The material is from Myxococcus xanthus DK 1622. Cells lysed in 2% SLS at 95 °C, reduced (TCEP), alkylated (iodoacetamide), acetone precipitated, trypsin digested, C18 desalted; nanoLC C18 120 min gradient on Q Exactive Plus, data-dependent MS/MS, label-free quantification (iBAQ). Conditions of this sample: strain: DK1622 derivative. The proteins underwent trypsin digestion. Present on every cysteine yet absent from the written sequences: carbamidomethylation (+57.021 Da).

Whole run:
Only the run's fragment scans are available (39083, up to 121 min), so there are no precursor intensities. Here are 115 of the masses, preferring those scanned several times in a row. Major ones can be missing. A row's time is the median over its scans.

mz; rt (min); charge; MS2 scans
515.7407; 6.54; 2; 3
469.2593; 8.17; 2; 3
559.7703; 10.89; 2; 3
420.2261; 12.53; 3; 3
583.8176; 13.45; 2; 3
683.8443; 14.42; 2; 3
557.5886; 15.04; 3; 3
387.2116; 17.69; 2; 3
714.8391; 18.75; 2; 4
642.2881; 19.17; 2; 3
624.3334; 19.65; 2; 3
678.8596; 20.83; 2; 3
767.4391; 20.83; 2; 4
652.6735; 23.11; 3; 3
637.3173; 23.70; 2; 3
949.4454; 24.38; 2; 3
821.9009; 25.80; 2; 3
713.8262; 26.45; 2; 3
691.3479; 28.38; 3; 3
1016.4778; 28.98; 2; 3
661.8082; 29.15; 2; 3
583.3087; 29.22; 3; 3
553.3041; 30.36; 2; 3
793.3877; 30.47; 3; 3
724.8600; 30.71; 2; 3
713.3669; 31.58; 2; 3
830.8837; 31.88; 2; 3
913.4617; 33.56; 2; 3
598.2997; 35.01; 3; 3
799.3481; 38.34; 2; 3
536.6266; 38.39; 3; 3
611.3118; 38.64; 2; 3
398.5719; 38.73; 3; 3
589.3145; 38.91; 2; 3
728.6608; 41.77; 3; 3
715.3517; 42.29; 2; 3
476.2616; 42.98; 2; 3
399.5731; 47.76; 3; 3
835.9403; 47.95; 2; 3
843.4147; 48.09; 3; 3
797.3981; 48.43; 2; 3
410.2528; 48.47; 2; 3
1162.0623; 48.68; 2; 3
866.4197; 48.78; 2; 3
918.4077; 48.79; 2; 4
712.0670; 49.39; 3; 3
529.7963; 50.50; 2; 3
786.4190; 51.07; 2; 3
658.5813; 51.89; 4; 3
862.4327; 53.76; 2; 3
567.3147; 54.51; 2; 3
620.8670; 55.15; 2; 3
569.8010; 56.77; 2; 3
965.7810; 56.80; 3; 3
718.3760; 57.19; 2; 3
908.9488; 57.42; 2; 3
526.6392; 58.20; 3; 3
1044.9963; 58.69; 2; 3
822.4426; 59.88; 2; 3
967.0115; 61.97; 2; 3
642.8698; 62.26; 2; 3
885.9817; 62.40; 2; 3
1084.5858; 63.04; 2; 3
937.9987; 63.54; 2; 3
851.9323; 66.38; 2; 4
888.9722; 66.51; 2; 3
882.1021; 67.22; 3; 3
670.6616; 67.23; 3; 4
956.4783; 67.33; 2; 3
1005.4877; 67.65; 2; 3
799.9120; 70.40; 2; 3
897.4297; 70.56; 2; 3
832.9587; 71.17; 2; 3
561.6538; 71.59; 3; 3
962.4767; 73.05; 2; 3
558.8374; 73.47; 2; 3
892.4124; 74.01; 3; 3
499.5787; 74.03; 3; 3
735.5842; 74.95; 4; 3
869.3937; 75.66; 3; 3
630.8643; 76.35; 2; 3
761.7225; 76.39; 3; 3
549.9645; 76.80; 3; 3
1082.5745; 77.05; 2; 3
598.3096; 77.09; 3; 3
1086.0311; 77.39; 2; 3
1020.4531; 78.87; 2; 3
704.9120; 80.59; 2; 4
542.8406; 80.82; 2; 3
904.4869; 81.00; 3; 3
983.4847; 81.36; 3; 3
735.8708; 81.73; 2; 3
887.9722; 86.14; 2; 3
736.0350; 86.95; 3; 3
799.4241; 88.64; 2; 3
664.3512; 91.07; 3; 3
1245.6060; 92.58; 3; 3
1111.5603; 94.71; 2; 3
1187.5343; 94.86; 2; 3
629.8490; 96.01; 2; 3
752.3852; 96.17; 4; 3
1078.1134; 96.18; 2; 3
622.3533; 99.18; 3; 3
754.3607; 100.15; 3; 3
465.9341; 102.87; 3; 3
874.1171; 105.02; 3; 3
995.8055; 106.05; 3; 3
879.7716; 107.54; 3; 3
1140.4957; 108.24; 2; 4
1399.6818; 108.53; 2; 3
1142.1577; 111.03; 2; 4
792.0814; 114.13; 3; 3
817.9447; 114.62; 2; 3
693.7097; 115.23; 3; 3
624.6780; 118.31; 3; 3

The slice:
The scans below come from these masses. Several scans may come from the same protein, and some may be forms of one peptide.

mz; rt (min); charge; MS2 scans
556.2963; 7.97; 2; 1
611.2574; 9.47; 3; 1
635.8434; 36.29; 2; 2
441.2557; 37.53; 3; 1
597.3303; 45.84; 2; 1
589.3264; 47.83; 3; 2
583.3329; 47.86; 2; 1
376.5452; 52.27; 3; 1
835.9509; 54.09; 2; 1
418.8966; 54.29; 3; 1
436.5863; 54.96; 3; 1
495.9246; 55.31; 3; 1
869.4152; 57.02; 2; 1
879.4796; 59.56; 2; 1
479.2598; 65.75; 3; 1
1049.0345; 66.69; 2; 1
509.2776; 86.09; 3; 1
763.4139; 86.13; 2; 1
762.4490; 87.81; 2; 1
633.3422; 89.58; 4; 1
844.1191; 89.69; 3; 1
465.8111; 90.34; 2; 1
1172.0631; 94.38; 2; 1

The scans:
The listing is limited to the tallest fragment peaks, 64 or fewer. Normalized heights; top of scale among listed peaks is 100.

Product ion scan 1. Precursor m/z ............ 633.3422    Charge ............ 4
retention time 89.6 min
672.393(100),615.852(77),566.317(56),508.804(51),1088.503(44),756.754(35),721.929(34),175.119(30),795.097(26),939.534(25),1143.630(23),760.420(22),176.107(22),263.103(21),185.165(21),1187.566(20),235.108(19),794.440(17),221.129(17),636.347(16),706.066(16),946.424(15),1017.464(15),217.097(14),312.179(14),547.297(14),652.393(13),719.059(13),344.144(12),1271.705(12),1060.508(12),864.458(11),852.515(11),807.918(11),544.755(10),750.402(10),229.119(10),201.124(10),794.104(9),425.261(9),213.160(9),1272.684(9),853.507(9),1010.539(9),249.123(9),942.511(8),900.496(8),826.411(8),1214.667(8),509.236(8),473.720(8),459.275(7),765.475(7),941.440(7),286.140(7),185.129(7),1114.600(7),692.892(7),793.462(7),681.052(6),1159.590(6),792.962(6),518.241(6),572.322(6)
Interpretation: FDIDRPSDAAVLVDVTLRPAGFR
Reliability: 0.99
From: Uncharacterized protein (MXAN_3902, Q1D5J1)
What each peak is: y1 (175.119), VL-CO internal (185.165), VT internal (201.124), VL internal (213.160), DI internal (229.119), a2 (235.108), b2 (263.103), DID internal (344.144), b8²⁺ (473.720), y9²⁺ (508.804), b9²⁺ (509.236), b10²⁺ (544.755), y5 (547.297), y10²⁺ (566.317), y11²⁺ (615.852), y12²⁺ (672.393), y20³⁺ (719.059), y13²⁺ (721.929), y21³⁺ (756.754), y15²⁺ (792.962), y15²⁺ 13C (793.462), y22³⁺ (795.097), b8 (946.424), b9 (1017.464), a10 (1060.508), b10 (1088.503), y10-NH3 (1114.600), b11 (1187.566)

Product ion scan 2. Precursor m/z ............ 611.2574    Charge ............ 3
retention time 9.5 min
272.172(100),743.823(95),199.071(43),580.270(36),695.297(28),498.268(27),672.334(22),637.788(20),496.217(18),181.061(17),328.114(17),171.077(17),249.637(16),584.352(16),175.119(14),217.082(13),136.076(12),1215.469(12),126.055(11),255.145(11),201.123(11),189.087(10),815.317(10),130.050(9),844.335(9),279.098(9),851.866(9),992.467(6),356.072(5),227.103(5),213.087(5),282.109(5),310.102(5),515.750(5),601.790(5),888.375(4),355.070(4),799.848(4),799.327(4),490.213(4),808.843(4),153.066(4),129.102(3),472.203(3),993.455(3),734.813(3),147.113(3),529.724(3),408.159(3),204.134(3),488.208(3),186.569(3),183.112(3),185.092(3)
Interpretation: ESEPDDERSDSSPEPR
Reliability: 0.99
From: Oxidoreductase, 2-nitropropane dioxygenase family (MXAN_0483, Q1DF20)
What each peak is: y1 (175.119), SP internal (185.092), a2 (189.087), b2-H2O (199.071), PD internal (213.087), b2 (217.082), EP internal (227.103), y4²⁺ (249.637), y2-NH3 (255.145), y2 (272.172), b3-H2O (328.114), DERS internal (488.208), y13³⁺ (496.217), y4 (498.268), y9²⁺ (515.750), y10²⁺ (580.270), y11²⁺ (637.788), y6 (672.334), y12²⁺ (695.297), y13-H2O²⁺ (734.813), y13²⁺ (743.823), y15²⁺ (851.866)

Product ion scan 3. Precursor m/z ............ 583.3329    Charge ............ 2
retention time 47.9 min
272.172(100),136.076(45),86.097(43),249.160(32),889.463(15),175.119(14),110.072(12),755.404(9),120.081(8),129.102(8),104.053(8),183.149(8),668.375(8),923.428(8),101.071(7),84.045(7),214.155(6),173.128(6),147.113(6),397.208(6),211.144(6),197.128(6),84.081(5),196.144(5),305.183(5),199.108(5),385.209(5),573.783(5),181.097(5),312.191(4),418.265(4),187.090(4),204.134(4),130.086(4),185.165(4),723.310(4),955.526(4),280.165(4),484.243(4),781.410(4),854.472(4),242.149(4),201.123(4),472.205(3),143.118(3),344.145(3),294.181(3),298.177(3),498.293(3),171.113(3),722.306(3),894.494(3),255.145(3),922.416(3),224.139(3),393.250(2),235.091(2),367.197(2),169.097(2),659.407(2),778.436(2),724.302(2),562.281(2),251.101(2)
Interpretation: LPTVSPAIDPR
Reliability: 0.99
From: DUF2760 domain-containing protein (MXAN_5321, Q1D1K2)
What each peak is: immonium L/I (86.097), PA internal (169.097), PT-CO internal (171.113), TV-CO internal (173.128), y1 (175.119), PT-H2O internal (181.097), a2 (183.149), PT internal (199.108), TV internal (201.123), b2 (211.144), y2-NH3 (255.145), y2 (272.172), PTV-H2O internal (280.165), b3-H2O (294.181), PTV internal (298.177), b3 (312.191), PTVS internal (385.209), b4-H2O (393.250), PAID internal (397.208), b5 (498.293), y6 (668.375), y7 (755.404), y8 (854.472), b9 (894.494), y9 (955.526)
Another precursor seems to contribute: YIDDLQLTGK [z=2] - y1 (147.113), y2 (204.134), y3 (305.183), y4 (418.265), y6 (659.407), y8 (889.463)

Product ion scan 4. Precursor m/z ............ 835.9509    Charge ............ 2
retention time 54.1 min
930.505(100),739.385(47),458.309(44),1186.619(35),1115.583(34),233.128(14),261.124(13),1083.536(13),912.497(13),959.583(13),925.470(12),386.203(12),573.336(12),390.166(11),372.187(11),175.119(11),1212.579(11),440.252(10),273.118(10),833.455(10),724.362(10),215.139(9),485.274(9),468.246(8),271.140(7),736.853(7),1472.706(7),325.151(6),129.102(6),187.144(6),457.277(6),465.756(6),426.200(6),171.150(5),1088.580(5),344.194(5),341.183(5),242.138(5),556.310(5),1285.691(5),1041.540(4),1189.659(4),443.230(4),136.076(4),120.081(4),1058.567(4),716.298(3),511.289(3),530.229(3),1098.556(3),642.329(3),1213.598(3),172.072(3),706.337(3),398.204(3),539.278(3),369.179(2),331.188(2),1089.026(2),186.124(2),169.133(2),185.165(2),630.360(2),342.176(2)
Interpretation: LTGNVAGQPPYN[Deamidated]GILR
Reliability: 0.98
From: DUF2760 domain-containing protein (MXAN_5321, Q1D1K2)
What each peak is: immonium Y (136.076), GN internal (172.072), y1 (175.119), a2 (187.144), b2 (215.139), PY-CO internal (233.128), PY internal (261.124), GNV internal (271.140), TGN internal (273.118), GNVA internal (342.176), b4-NH3 (369.179), TGNV internal (372.187), b4 (386.203), a5 (457.277), y4 (458.309), y8²⁺ (465.756), b5-NH3 (468.246), b5 (485.274), b6-NH3 (539.278), b6 (556.310), y5 (573.336), b8-NH3 (724.362), y7 (833.455), y8 (930.505), y9-NH3 (1041.540), y9 (1058.567), b11 (1098.556), y10 (1115.583), y11 (1186.619), b12 (1213.598), y12 (1285.691)

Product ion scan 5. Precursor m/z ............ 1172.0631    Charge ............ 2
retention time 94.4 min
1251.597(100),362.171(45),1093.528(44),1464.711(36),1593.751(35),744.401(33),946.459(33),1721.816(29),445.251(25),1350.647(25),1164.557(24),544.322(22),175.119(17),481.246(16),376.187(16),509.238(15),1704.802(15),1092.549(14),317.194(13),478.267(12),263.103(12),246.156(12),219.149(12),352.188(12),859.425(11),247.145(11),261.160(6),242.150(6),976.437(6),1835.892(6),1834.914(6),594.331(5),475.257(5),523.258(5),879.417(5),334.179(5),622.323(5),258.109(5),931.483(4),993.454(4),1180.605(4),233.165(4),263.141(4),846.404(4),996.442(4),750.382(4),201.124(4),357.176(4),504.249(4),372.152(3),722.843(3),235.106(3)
Interpretation: FVDFLQENVSAFSDAEVGAAAR
Reliability: 0.99
From: DUF2760 domain-containing protein (MXAN_5321, Q1D1K2)
What each peak is: y1 (175.119), a2 (219.149), FL-CO internal (233.165), FS internal (235.106), LQ internal (242.150), y2 (246.156), b2 (247.145), QE internal (258.109), FL internal (261.160), DF internal (263.103), y3 (317.194), a3 (334.179), AEVG internal (357.176), b3 (362.171), QEN internal (372.152), DFL internal (376.187), y5 (445.251), VDFL internal (475.257), a4 (481.246), DFLQ internal (504.249), b4 (509.238), y6 (544.322), a5 (594.331), b5 (622.323), y8 (744.401), b6 (750.382), y9 (859.425), b7 (879.417), y10 (946.459), b8-NH3 (976.437), b9 (1092.549), y11 (1093.528), y12 (1164.557), y13 (1251.597), y15 (1464.711), y16 (1593.751), y17-NH3 (1704.802), y17 (1721.816), y18 (1834.914)

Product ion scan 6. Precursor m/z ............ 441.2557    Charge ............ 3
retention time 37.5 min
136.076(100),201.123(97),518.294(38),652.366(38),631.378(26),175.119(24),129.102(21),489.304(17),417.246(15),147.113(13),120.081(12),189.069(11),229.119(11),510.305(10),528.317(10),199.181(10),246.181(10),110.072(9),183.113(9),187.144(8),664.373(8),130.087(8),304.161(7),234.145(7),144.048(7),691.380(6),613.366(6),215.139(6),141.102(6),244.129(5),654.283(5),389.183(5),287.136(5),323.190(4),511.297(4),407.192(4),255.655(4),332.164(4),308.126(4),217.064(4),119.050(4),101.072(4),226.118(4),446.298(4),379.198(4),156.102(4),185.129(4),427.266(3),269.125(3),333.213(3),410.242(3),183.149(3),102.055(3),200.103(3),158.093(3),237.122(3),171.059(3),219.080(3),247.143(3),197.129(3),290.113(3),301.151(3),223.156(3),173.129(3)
Interpretation: KVAQTYLTLER
Reliability: 0.99
From: DUF2760 domain-containing protein (MXAN_5321, Q1D1K2)
What each peak is: immonium Q (101.072), immonium E (102.055), immonium Y (136.076), b3-H2O²⁺ (141.102), y1-NH3 (158.093), y1 (175.119), LT-CO internal (187.144), LT-H2O internal (197.129), AQ internal (200.103), LT internal (215.139), b5-H2O²⁺ (255.655), y2-NH3 (287.136), AQT internal (301.151), y2 (304.161), b4-NH3 (410.242), y3 (417.246), b4 (427.266), b5-H2O (510.305), y4 (518.294), b5 (528.317), y5-H2O (613.366), y5 (631.378), b6 (691.380)

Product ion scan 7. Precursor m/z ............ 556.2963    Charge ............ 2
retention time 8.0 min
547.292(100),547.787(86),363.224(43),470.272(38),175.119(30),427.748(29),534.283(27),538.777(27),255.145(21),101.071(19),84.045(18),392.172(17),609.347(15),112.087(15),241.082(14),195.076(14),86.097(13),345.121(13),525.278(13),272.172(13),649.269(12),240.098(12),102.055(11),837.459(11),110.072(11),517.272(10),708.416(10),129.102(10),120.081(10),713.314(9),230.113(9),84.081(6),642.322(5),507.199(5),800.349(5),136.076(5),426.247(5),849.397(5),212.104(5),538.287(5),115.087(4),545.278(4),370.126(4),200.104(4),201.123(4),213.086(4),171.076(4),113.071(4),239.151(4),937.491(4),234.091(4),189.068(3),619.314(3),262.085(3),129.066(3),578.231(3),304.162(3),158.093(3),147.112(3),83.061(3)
Interpretation: QEEVRPTPR
Reliability: 0.98
From: DUF2760 domain-containing protein (MXAN_5321, Q1D1K2)
What each peak is: immonium E-H2O (84.045), a1 (101.071), immonium E (102.055), immonium R-NH3 (112.087), y1-NH3 (158.093), y1 (175.119), a2 (230.113), b2-H2O (240.098), b2-NH3 (241.082), y2-NH3 (255.145), y2 (272.172), y6²⁺ (363.224), b3-NH3 (370.126), y7²⁺ (427.748), y4 (470.272), p-H2O²⁺ (547.292), p-NH3²⁺ (547.787), y5-NH3 (609.347), b5 (642.322), y6-NH3 (708.416), y7-NH3 (837.459)

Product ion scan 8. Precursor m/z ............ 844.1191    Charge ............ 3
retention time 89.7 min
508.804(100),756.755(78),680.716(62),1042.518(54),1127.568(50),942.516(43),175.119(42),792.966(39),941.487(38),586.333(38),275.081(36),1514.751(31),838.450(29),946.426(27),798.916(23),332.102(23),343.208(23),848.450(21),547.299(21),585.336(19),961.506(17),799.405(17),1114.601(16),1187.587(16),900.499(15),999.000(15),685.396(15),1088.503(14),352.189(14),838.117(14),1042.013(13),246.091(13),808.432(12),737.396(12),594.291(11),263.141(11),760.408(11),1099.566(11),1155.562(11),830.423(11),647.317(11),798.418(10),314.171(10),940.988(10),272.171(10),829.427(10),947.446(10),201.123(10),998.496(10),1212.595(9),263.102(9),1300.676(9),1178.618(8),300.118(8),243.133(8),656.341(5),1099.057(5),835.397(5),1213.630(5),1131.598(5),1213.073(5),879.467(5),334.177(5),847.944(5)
The same neutral mass as scan 1, in a different charge state and at about the same time. The peaks in common include that scan's b2, b8, b10, y1, y5, y9²⁺, y15²⁺ and y21³⁺.
Interpretation: FDIDRPSDAAVLVDVTLRPAGFR
Reliability: 0.90
From: Uncharacterized protein (MXAN_3902, Q1D5J1)
What each peak is: y1 (175.119), b2 (263.102), PSD internal (300.118), VDV internal (314.171), y9²⁺ (508.804), y5 (547.299), b11²⁺ (594.291), b5 (647.317), y21³⁺ (756.755), y15²⁺ (792.966), b15-H2O²⁺ (798.418), p-H2O³⁺ (838.117), p-NH3³⁺ (838.450), y8-NH3 (900.499), y18²⁺ (942.516), b8 (946.426), b10 (1088.503), y10-NH3 (1114.601), b22²⁺ (1178.618), b14 (1514.751)

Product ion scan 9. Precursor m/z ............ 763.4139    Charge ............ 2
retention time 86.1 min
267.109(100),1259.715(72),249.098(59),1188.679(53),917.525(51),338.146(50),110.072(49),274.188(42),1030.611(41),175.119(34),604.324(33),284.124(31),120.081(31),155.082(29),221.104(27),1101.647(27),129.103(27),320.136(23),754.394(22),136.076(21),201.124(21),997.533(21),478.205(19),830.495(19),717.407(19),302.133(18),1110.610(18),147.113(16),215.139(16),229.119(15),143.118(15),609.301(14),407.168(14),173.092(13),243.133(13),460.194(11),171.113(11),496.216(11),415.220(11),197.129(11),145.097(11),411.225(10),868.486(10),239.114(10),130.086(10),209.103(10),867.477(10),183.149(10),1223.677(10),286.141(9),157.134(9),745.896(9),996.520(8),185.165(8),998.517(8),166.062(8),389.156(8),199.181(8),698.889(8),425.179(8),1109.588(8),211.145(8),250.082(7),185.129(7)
Interpretation: EHASALSLLGMLQR
Reliability: 0.99
From: DUF2760 domain-containing protein (MXAN_5321, Q1D1K2)
What each peak is: immonium H (110.072), LG-CO internal (143.118), AL-CO internal (157.134), LG internal (171.113), y1 (175.119), AL internal (185.129), LS internal (201.124), HA internal (209.103), a2 (239.114), b2-H2O (249.098), b2 (267.109), b3-H2O (320.136), b3 (338.146), b4-H2O (407.168), b4 (425.179), b5-H2O (478.205), b5 (496.216), y5 (604.324), b6 (609.301), y13²⁺ (698.889), y6 (717.407), y7 (830.495), y8 (917.525), y9 (1030.611), y10 (1101.647), y11 (1188.679), y12 (1259.715)

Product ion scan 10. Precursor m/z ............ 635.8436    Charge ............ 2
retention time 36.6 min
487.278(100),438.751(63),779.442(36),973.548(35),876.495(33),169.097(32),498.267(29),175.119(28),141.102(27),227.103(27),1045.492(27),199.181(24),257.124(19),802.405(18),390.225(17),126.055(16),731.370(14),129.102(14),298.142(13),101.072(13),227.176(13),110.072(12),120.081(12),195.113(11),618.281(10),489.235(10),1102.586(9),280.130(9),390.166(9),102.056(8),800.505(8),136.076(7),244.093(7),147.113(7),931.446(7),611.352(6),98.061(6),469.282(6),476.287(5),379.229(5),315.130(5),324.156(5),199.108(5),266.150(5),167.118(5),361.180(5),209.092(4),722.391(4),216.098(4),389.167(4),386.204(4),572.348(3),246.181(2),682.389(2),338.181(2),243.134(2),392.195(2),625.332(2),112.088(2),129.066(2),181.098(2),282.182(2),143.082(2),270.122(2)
Interpretation: APEPPPALPPER
Reliability: 0.99
From: DUF2760 domain-containing protein (MXAN_5321, Q1D1K2)
What each peak is: immonium E (102.056), immonium R-NH3 (112.088), a2 (141.102), PP-CO internal (167.118), b2 (169.097), y1 (175.119), PP internal (195.113), PE-CO internal (199.108), PE-H2O internal (209.092), PE internal (227.103), PPA internal (266.150), b3-H2O (280.130), PAL internal (282.182), b3 (298.142), PEP internal (324.156), y7²⁺ (390.225), y8²⁺ (438.751), PPPAL internal (476.287), y9²⁺ (487.278), y4 (498.267), y5 (611.352), y6 (682.389), y7 (779.442), y8 (876.495), y9 (973.548), y10 (1102.586)

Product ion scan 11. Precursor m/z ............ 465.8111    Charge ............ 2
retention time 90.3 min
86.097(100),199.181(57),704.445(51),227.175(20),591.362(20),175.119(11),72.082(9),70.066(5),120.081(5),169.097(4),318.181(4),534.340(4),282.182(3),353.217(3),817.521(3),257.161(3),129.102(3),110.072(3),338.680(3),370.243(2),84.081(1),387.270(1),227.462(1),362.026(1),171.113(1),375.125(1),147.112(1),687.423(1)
Interpretation: LILGFLVR
Reliability: 0.99
From: Uncharacterized protein (MXAN_3902, Q1D5J1)
What each peak is: immonium V (72.082), immonium L/I (86.097), immonium F (120.081), LG internal (171.113), y1 (175.119), a2 (199.181), b2 (227.175), y2-NH3 (257.161), LGF internal (318.181), y3-NH3 (370.243), y3 (387.270), y4 (534.340), y5 (591.362), y6-NH3 (687.423), y6 (704.445)

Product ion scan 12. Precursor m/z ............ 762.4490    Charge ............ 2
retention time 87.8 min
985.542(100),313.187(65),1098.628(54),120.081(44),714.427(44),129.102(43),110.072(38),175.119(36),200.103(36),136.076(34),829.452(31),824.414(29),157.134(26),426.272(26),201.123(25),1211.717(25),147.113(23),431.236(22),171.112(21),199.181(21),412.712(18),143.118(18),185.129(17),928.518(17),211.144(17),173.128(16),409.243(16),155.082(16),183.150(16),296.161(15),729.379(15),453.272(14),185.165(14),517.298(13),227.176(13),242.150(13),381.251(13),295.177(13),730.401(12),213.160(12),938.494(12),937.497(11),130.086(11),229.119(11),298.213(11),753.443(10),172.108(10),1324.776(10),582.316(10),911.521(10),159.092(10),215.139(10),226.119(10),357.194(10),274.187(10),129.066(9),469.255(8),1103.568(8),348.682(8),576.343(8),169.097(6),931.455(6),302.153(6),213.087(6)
Interpretation: QALLLGVDGLIAQGR
Reliability: 0.99
From: Oxidoreductase, 2-nitropropane dioxygenase family (MXAN_0483, Q1DF20)
What each peak is: LG-CO internal (143.118), AL-CO internal (157.134), LG internal (171.112), a2 (172.108), y1 (175.119), AL internal (185.129), LL-CO internal (199.181), b2 (200.103), LL internal (227.176), b3-H2O (295.177), b3-NH3 (296.161), ALL internal (298.213), b3 (313.187), b4-NH3 (409.243), b4 (426.272), y4 (431.236), y7 (714.427), p-H2O²⁺ (753.443), y8 (829.452), y9 (928.518), y10 (985.542), y11 (1098.628), y12 (1211.717)

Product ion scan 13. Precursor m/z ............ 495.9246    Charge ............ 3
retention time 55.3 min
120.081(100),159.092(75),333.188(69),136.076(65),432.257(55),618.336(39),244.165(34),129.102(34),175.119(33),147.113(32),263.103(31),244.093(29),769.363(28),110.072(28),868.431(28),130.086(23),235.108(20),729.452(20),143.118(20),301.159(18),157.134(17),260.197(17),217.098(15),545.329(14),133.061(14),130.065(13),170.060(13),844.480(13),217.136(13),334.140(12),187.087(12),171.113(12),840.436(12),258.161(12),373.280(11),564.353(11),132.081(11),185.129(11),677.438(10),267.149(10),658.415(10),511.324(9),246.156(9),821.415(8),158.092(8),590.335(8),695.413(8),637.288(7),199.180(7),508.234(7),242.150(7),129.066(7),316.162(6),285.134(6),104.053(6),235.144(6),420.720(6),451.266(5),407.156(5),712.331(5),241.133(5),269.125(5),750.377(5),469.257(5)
Interpretation: ALFHGADGVWVGTR
Reliability: 0.99
From: Oxidoreductase, 2-nitropropane dioxygenase family (MXAN_0483, Q1DF20)
What each peak is: immonium H (110.072), immonium F (120.081), GA internal (129.066), a2 (157.134), y1-NH3 (158.092), immonium W (159.092), y1 (175.119), b2 (185.129), GAD internal (244.093), FH internal (285.134), y5-NH3²⁺ (301.159), y3-NH3 (316.162), y3 (333.188), y4 (432.257), b4 (469.257), y5 (618.336), b8 (769.363), a9 (840.436), b9 (868.431)

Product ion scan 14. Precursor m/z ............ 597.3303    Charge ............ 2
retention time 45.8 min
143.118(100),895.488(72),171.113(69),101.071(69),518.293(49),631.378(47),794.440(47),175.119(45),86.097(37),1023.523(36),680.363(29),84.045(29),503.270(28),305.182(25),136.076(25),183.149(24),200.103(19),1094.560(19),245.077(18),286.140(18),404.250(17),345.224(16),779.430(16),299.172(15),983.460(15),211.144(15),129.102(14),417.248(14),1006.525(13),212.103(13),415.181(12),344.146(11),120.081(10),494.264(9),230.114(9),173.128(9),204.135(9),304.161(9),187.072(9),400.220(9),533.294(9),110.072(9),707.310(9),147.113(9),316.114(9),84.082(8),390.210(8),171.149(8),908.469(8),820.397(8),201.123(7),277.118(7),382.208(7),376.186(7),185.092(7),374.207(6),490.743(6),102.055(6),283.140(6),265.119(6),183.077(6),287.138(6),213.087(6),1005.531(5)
Against scan 6, this peptide measures about 128.10 Da lighter. Recurring here: scan 6's y1, y2, y3, y4 and y5. Shifted by that mass: scan 6's b4 to 299.172 (b3 here), b5 to 400.220 (b4 here).
Interpretation: VAQTYLTLER
Reliability: 0.99
From: DUF2760 domain-containing protein (MXAN_5321, Q1D1K2)
What each peak is: immonium E-H2O (84.045), immonium L/I (86.097), immonium Q (101.071), immonium E (102.055), immonium Y (136.076), a2 (143.118), b2 (171.113), y1 (175.119), AQ internal (200.103), QT-H2O internal (212.103), QT internal (230.114), TY internal (265.119), y2-NH3 (287.138), b3 (299.172), y2 (304.161), b4-H2O (382.208), b4 (400.220), y3 (417.248), y8-H2O²⁺ (503.270), y4 (518.293), y5 (631.378), y6 (794.440), y7 (895.488), y8-H2O (1005.531), y8-NH3 (1006.525)
Another precursor seems to contribute: VADEVFEVTGK [z=2] - y1 (147.113), y2 (204.135), b3 (286.140), y3 (305.182), y4 (404.250), b4 (415.181), y5 (533.294), y6 (680.363), y7 (779.430), y8 (908.469)

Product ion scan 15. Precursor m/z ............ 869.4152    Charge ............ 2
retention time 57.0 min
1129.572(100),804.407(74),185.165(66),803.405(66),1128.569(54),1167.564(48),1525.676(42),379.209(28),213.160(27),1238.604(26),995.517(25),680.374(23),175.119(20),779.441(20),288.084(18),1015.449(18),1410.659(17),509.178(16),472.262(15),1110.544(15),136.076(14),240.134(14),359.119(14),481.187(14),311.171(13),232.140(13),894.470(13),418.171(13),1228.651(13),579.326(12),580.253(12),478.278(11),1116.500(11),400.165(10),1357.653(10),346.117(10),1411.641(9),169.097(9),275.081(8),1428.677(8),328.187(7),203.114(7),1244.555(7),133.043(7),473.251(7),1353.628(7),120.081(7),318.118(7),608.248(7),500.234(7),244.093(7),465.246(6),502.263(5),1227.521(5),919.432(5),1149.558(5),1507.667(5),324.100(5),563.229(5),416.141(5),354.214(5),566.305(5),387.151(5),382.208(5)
Interpretation: IVDGDAGDTDVTTVFGR
Reliability: 0.99
From: Oxidoreductase, 2-nitropropane dioxygenase family (MXAN_0483, Q1DF20)
What each peak is: immonium F (120.081), y1 (175.119), a2 (185.165), b2 (213.160), y2 (232.140), GDA internal (244.093), DGD internal (288.084), b3 (328.187), DGDA internal (359.119), y3 (379.209), VDGD internal (387.151), y4 (478.278), b5 (500.234), y5 (579.326), y6 (680.374), y7 (779.441), y8 (894.470), y9 (995.517), y10 (1110.544), y11-H2O (1149.558), y11 (1167.564), y12 (1238.604), y13 (1353.628), y14 (1410.659), y15-H2O (1507.667), y15 (1525.676)
Another precursor seems to contribute: APAAALQTPWDDEPTR [z=2] - b2 (169.097), b3 (240.134), b4 (311.171), b5 (382.208), y4 (502.263), y8 (1015.449), y9 (1116.500), y10 (1244.555), y12 (1428.677)

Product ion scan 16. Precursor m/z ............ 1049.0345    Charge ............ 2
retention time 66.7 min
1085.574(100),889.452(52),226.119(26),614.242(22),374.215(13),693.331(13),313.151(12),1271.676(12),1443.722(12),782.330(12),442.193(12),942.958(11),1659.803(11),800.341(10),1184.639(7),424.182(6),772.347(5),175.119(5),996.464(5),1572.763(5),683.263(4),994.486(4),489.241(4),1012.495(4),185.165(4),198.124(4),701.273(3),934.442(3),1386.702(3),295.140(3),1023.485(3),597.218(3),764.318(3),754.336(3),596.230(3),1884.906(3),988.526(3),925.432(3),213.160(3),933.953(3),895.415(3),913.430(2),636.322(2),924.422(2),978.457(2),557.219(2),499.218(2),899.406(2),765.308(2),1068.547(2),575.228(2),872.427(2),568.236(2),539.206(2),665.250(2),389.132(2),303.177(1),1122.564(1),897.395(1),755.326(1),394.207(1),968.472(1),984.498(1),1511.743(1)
Interpretation: VLPQSEGDSVPVPVGFDAQR
Reliability: 0.99
From: DUF2760 domain-containing protein (MXAN_5321, Q1D1K2)
What each peak is: y1 (175.119), a2 (185.165), PQ-CO internal (198.124), b2 (213.160), PQ internal (226.119), PQS-H2O internal (295.140), y2 (303.177), PQS internal (313.151), y3 (374.215), SEGD internal (389.132), PQSE internal (442.193), y4 (489.241), PQSEG internal (499.218), PQSEGD internal (614.242), y6 (693.331), y8-NH3 (872.427), y8 (889.452), b9-H2O (895.415), b9 (913.430), y18-H2O²⁺ (933.953), y18-NH3²⁺ (934.442), y18²⁺ (942.958), a10 (984.498), y9 (988.526), b10-H2O (994.486), b10 (1012.495), y10-NH3 (1068.547), y10 (1085.574), y11 (1184.639), y12 (1271.676), y13 (1386.702), y14 (1443.722), y15 (1572.763), y16 (1659.803), y18 (1884.906)

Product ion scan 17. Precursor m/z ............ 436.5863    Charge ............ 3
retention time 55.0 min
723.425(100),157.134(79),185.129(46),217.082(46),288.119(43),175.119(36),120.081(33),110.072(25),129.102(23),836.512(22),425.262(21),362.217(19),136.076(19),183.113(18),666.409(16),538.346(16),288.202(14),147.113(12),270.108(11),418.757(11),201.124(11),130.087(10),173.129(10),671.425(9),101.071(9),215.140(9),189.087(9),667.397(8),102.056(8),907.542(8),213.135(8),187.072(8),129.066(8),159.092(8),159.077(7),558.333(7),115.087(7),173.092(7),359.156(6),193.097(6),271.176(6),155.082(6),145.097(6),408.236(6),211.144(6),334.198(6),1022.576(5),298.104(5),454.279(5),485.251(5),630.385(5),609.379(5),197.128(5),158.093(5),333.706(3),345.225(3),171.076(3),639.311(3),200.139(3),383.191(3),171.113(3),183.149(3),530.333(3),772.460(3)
Interpretation: LATDALGGAIHLR
Reliability: 0.99
From: TonB family protein (MXAN_1688, Q1DBN3)
What each peak is: GA-CO internal (101.071), immonium H (110.072), GA internal (129.066), AT-CO internal (145.097), AT-H2O internal (155.082), a2 (157.134), y1-NH3 (158.093), DA-CO internal (159.077), LG internal (171.113), AT internal (173.092), y1 (175.119), b2 (185.129), DA internal (187.072), TD-CO internal (189.087), y3²⁺ (213.135), TD internal (217.082), ATD-H2O internal (270.108), y2-NH3 (271.176), ATD internal (288.119), y2 (288.202), y6²⁺ (333.706), ATDA internal (359.156), y7²⁺ (362.217), b4-H2O (383.191), y3-NH3 (408.236), y8²⁺ (418.757), y3 (425.262), y9²⁺ (454.279), y4 (538.346), y5 (609.379), y6 (666.409), y7 (723.425), y8 (836.512), y9 (907.542), y10 (1022.576)

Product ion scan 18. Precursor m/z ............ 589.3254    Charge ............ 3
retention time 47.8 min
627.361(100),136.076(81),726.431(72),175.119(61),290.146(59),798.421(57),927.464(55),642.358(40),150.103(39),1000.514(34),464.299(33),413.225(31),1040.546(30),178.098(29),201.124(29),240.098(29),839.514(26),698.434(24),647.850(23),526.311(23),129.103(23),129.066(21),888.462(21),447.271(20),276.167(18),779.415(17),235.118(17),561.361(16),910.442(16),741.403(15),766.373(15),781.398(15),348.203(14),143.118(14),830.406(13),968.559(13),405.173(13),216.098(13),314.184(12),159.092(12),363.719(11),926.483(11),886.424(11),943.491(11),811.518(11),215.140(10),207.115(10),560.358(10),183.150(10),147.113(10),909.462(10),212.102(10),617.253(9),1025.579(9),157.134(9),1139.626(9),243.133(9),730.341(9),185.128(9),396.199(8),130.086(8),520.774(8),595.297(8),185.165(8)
Interpretation: RPPIYVLEGNTLHTR
Reliability: 0.90
From: Oxidoreductase, 2-nitropropane dioxygenase family (MXAN_0483, Q1DF20)
What each peak is: immonium Y (136.076), y1 (175.119), y3²⁺ (207.115), TL internal (215.140), NT internal (216.098), LE internal (243.133), y2 (276.167), b5²⁺ (314.184), b6²⁺ (363.719), y3-NH3 (396.199), y3 (413.225), b4-NH3 (447.271), b4 (464.299), y9²⁺ (520.774), y4 (526.311), b5 (627.361), a6 (698.434), b6 (726.431), y6 (741.403), y7-NH3 (781.398), y7 (798.421), a7 (811.518), b7 (839.514), y8-H2O (909.462), y8-NH3 (910.442), y8 (927.464), b8 (968.559), b9 (1025.579), y9 (1040.546), b10 (1139.626)

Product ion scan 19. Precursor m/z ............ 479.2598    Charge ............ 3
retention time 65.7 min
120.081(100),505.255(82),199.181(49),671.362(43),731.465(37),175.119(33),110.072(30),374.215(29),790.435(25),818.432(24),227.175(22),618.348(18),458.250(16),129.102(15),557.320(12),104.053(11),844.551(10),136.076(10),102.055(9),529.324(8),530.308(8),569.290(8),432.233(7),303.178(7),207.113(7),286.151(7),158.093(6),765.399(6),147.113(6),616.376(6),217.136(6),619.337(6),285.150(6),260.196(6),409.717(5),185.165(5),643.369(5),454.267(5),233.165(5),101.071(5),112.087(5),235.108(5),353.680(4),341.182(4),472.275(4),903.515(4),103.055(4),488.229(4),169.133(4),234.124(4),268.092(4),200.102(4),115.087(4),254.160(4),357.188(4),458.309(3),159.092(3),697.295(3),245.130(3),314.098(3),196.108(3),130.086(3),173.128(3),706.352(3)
Interpretation: RPFGVNFLMAQR
Reliability: 0.99
From: Oxidoreductase, 2-nitropropane dioxygenase family (MXAN_0483, Q1DF20)
What each peak is: immonium Q (101.071), immonium M (104.053), immonium R-NH3 (112.087), immonium F (120.081), y1-NH3 (158.093), y1 (175.119), AQ internal (200.102), PF internal (245.130), b2 (254.160), y2-NH3 (286.151), y2 (303.178), y3-NH3 (357.188), y3 (374.215), b7²⁺ (409.717), b4 (458.250), y4-NH3 (488.229), y4 (505.255), a5 (529.324), b5 (557.320), a6 (643.369), b6 (671.362), a7 (790.435), b7 (818.432)

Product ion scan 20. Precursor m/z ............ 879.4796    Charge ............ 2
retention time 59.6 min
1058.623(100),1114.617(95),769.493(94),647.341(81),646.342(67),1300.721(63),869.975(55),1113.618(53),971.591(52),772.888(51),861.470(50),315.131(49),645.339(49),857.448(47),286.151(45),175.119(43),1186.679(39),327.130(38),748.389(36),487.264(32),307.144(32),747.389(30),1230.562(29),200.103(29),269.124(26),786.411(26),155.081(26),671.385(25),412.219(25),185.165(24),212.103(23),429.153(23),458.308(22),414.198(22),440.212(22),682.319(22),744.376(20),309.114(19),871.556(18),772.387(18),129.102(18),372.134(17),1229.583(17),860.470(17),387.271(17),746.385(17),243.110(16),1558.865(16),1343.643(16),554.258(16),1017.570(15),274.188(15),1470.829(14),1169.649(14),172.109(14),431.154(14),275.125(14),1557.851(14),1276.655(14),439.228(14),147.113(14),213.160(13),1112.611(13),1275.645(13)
Interpretation: QASGLNQSTTPTLALVR via the M+1 peak
Reliability: 0.99
From: Oxidoreductase, 2-nitropropane dioxygenase family (MXAN_0483, Q1DF20)
What each peak is: a2 (172.109), y1 (175.119), b2 (200.103), b3-H2O (269.124), y2 (274.188), b4-NH3 (327.130), y3 (387.271), b5-H2O (439.228), b5-NH3 (440.212), y4 (458.308), b6-NH3 (554.258), b7-NH3 (682.319), y7 (769.493), p-H2O²⁺ (869.975), y9 (971.591), y10 (1058.623), y11-NH3 (1169.649), y11 (1186.679), y12 (1300.721), y14 (1470.829), y15 (1557.851), y15 13C (1558.865)

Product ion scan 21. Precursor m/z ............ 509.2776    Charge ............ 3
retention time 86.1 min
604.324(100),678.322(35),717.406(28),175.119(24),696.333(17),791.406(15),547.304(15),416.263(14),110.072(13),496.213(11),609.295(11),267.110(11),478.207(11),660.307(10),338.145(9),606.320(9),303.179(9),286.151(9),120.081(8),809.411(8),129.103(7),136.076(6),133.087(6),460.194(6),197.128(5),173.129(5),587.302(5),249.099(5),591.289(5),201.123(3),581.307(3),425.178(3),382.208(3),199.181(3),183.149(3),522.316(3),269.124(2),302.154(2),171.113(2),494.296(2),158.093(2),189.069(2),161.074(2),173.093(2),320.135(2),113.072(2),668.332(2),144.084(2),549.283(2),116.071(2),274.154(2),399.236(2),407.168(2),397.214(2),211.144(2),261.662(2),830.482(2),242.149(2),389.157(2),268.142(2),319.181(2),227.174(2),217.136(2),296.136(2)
The same neutral mass as scan 9, in a different charge state and at about the same time. The peaks in common include scan 9's b3, b4, b5, b6, y1, y5, y6 and y7.
Interpretation: EHASALSLLGMLQR
Reliability: 0.99
From: DUF2760 domain-containing protein (MXAN_5321, Q1D1K2)
What each peak is: immonium H (110.072), y1-NH3 (158.093), GM-CO internal (161.074), LG internal (171.113), LS-CO internal (173.129), y1 (175.119), GM internal (189.069), LL-CO internal (199.181), LS internal (201.123), LL internal (227.174), LQ internal (242.149), b2-H2O (249.099), b2 (267.110), y4²⁺ (274.154), y2-NH3 (286.151), HAS internal (296.136), LGM internal (302.154), y2 (303.179), b3-H2O (320.135), b3 (338.145), y3-NH3 (399.236), b4-H2O (407.168), y3 (416.263), b4 (425.178), b5-H2O (478.207), b5 (496.213), y4 (547.304), a6 (581.307), y5-NH3 (587.302), b6-H2O (591.289), y5 (604.324), b6 (609.295), a7 (668.332), b7-H2O (678.322), b7 (696.333), y6 (717.406), b8-H2O (791.406), b8 (809.411), y7 (830.482)

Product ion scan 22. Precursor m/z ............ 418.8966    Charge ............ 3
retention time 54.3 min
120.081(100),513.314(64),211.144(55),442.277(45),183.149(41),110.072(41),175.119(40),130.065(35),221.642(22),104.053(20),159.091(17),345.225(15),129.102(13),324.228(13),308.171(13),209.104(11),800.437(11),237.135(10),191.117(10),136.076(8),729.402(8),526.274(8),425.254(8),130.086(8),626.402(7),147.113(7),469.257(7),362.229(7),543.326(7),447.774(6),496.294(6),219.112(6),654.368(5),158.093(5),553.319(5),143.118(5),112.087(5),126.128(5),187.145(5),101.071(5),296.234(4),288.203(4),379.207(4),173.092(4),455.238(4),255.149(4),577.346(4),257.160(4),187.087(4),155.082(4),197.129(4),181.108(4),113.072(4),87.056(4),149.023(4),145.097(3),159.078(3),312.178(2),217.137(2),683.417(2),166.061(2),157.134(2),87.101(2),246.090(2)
Interpretation: FAVHAWTPGLR
Reliability: 0.99
From: Uncharacterized protein (MXAN_0134, Q1DG06)
What each peak is: immonium H (110.072), immonium R-NH3 (112.087), immonium F (120.081), PG internal (155.082), y1-NH3 (158.093), immonium W (159.091), y1 (175.119), HA-CO internal (181.108), a2 (191.117), HA internal (209.104), b2 (219.112), y4²⁺ (221.642), VH internal (237.135), y2 (288.203), AVH internal (308.171), y3 (345.225), AVHA internal (379.207), y4-NH3 (425.254), y4 (442.277), b4 (455.238), y8²⁺ (469.257), b5 (526.274), y5 (543.326), y6 (729.402), y7 (800.437)

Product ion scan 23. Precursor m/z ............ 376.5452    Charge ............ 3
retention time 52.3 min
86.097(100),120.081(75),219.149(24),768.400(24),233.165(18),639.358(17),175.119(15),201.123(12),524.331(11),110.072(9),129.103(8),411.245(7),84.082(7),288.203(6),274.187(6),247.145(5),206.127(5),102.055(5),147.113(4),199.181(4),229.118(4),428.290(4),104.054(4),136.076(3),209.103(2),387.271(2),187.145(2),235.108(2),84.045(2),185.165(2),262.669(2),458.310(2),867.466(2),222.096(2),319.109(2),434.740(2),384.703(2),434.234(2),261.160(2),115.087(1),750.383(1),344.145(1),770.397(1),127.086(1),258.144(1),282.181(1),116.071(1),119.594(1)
Interpretation: LFVEDLHVR
Reliability: 0.99
From: ABC transporter, ATP-binding protein (MXAN_0995, Q1DDL7)
What each peak is: immonium E-H2O (84.045), immonium L/I (86.097), immonium E (102.055), immonium H (110.072), immonium F (120.081), y1 (175.119), VE-CO internal (201.123), y3²⁺ (206.127), FV-CO internal (219.149), VE internal (229.118), a2 (233.165), FV internal (247.145), b2 (261.160), y4²⁺ (262.669), y2 (274.187), VED internal (344.145), y6²⁺ (384.703), y3 (411.245), y7²⁺ (434.234), y4 (524.331), y5 (639.358), y6-H2O (750.383), y6 (768.400), y7 (867.466)

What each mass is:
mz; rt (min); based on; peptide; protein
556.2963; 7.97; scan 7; QEEVRPTPR; DUF2760 domain-containing protein (Q1D1K2)
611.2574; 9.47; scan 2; ESEPDDERSDSSPEPR; Oxidoreductase, 2-nitropropane dioxygenase family (Q1DF20)
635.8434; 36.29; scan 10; APEPPPALPPER; DUF2760 domain-containing protein (Q1D1K2)
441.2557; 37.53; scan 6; KVAQTYLTLER; DUF2760 domain-containing protein (Q1D1K2)
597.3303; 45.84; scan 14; VAQTYLTLER; DUF2760 domain-containing protein (Q1D1K2)
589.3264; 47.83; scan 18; RPPIYVLEGNTLHTR; Oxidoreductase, 2-nitropropane dioxygenase family (Q1DF20)
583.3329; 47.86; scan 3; LPTVSPAIDPR; DUF2760 domain-containing protein (Q1D1K2)
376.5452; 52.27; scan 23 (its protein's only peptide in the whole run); LFVEDLHVR; ABC transporter, ATP-binding protein (Q1DDL7) (rests on one peptide)
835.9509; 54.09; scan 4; LTGNVAGQPPYN[Deamidated]GILR; DUF2760 domain-containing protein (Q1D1K2)
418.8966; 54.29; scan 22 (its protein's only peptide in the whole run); FAVHAWTPGLR; Uncharacterized protein (Q1DG06) (rests on one peptide)
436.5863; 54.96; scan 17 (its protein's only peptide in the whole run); LATDALGGAIHLR; TonB family protein (Q1DBN3) (rests on one peptide)
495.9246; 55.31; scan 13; ALFHGADGVWVGTR; Oxidoreductase, 2-nitropropane dioxygenase family (Q1DF20)
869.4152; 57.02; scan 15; IVDGDAGDTDVTTVFGR; Oxidoreductase, 2-nitropropane dioxygenase family (Q1DF20)
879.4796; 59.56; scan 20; QASGLNQSTTPTLALVR via the M+1 peak; Oxidoreductase, 2-nitropropane dioxygenase family (Q1DF20)
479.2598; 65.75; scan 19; RPFGVNFLMAQR; Oxidoreductase, 2-nitropropane dioxygenase family (Q1DF20)
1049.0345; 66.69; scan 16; VLPQSEGDSVPVPVGFDAQR; DUF2760 domain-containing protein (Q1D1K2)
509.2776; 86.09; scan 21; EHASALSLLGMLQR; DUF2760 domain-containing protein (Q1D1K2)
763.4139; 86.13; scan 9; EHASALSLLGMLQR; DUF2760 domain-containing protein (Q1D1K2)
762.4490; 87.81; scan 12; QALLLGVDGLIAQGR; Oxidoreductase, 2-nitropropane dioxygenase family (Q1DF20)
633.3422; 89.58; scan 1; FDIDRPSDAAVLVDVTLRPAGFR; Uncharacterized protein (Q1D5J1)
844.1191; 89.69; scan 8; FDIDRPSDAAVLVDVTLRPAGFR; Uncharacterized protein (Q1D5J1)
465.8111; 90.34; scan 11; LILGFLVR; Uncharacterized protein (Q1D5J1)
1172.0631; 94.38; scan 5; FVDFLQENVSAFSDAEVGAAAR; DUF2760 domain-containing protein (Q1D1K2)

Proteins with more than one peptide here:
- Scans 1, 8 and 11: 2 peptides of Uncharacterized protein (MXAN_3902, Q1D5J1). These scans cover residues 6-13 and 39-61 of its 145 residues.
- Scans 2, 12, 13, 15, 18, 19 and 20: 7 peptides of Oxidoreductase, 2-nitropropane dioxygenase family (MXAN_0483, Q1DF20). These scans cover residues 15-45, 105-116, 172-203, 229-242 and 259-275 of its 396 residues.
- Scans 3, 4, 5, 6, 7, 9, 10, 14, 16 and 21: 9 peptides of DUF2760 domain-containing protein (MXAN_5321, Q1D1K2). These scans cover residues 62-96, 100-121, 129-159, 162-177 and 188-198 of its 208 residues.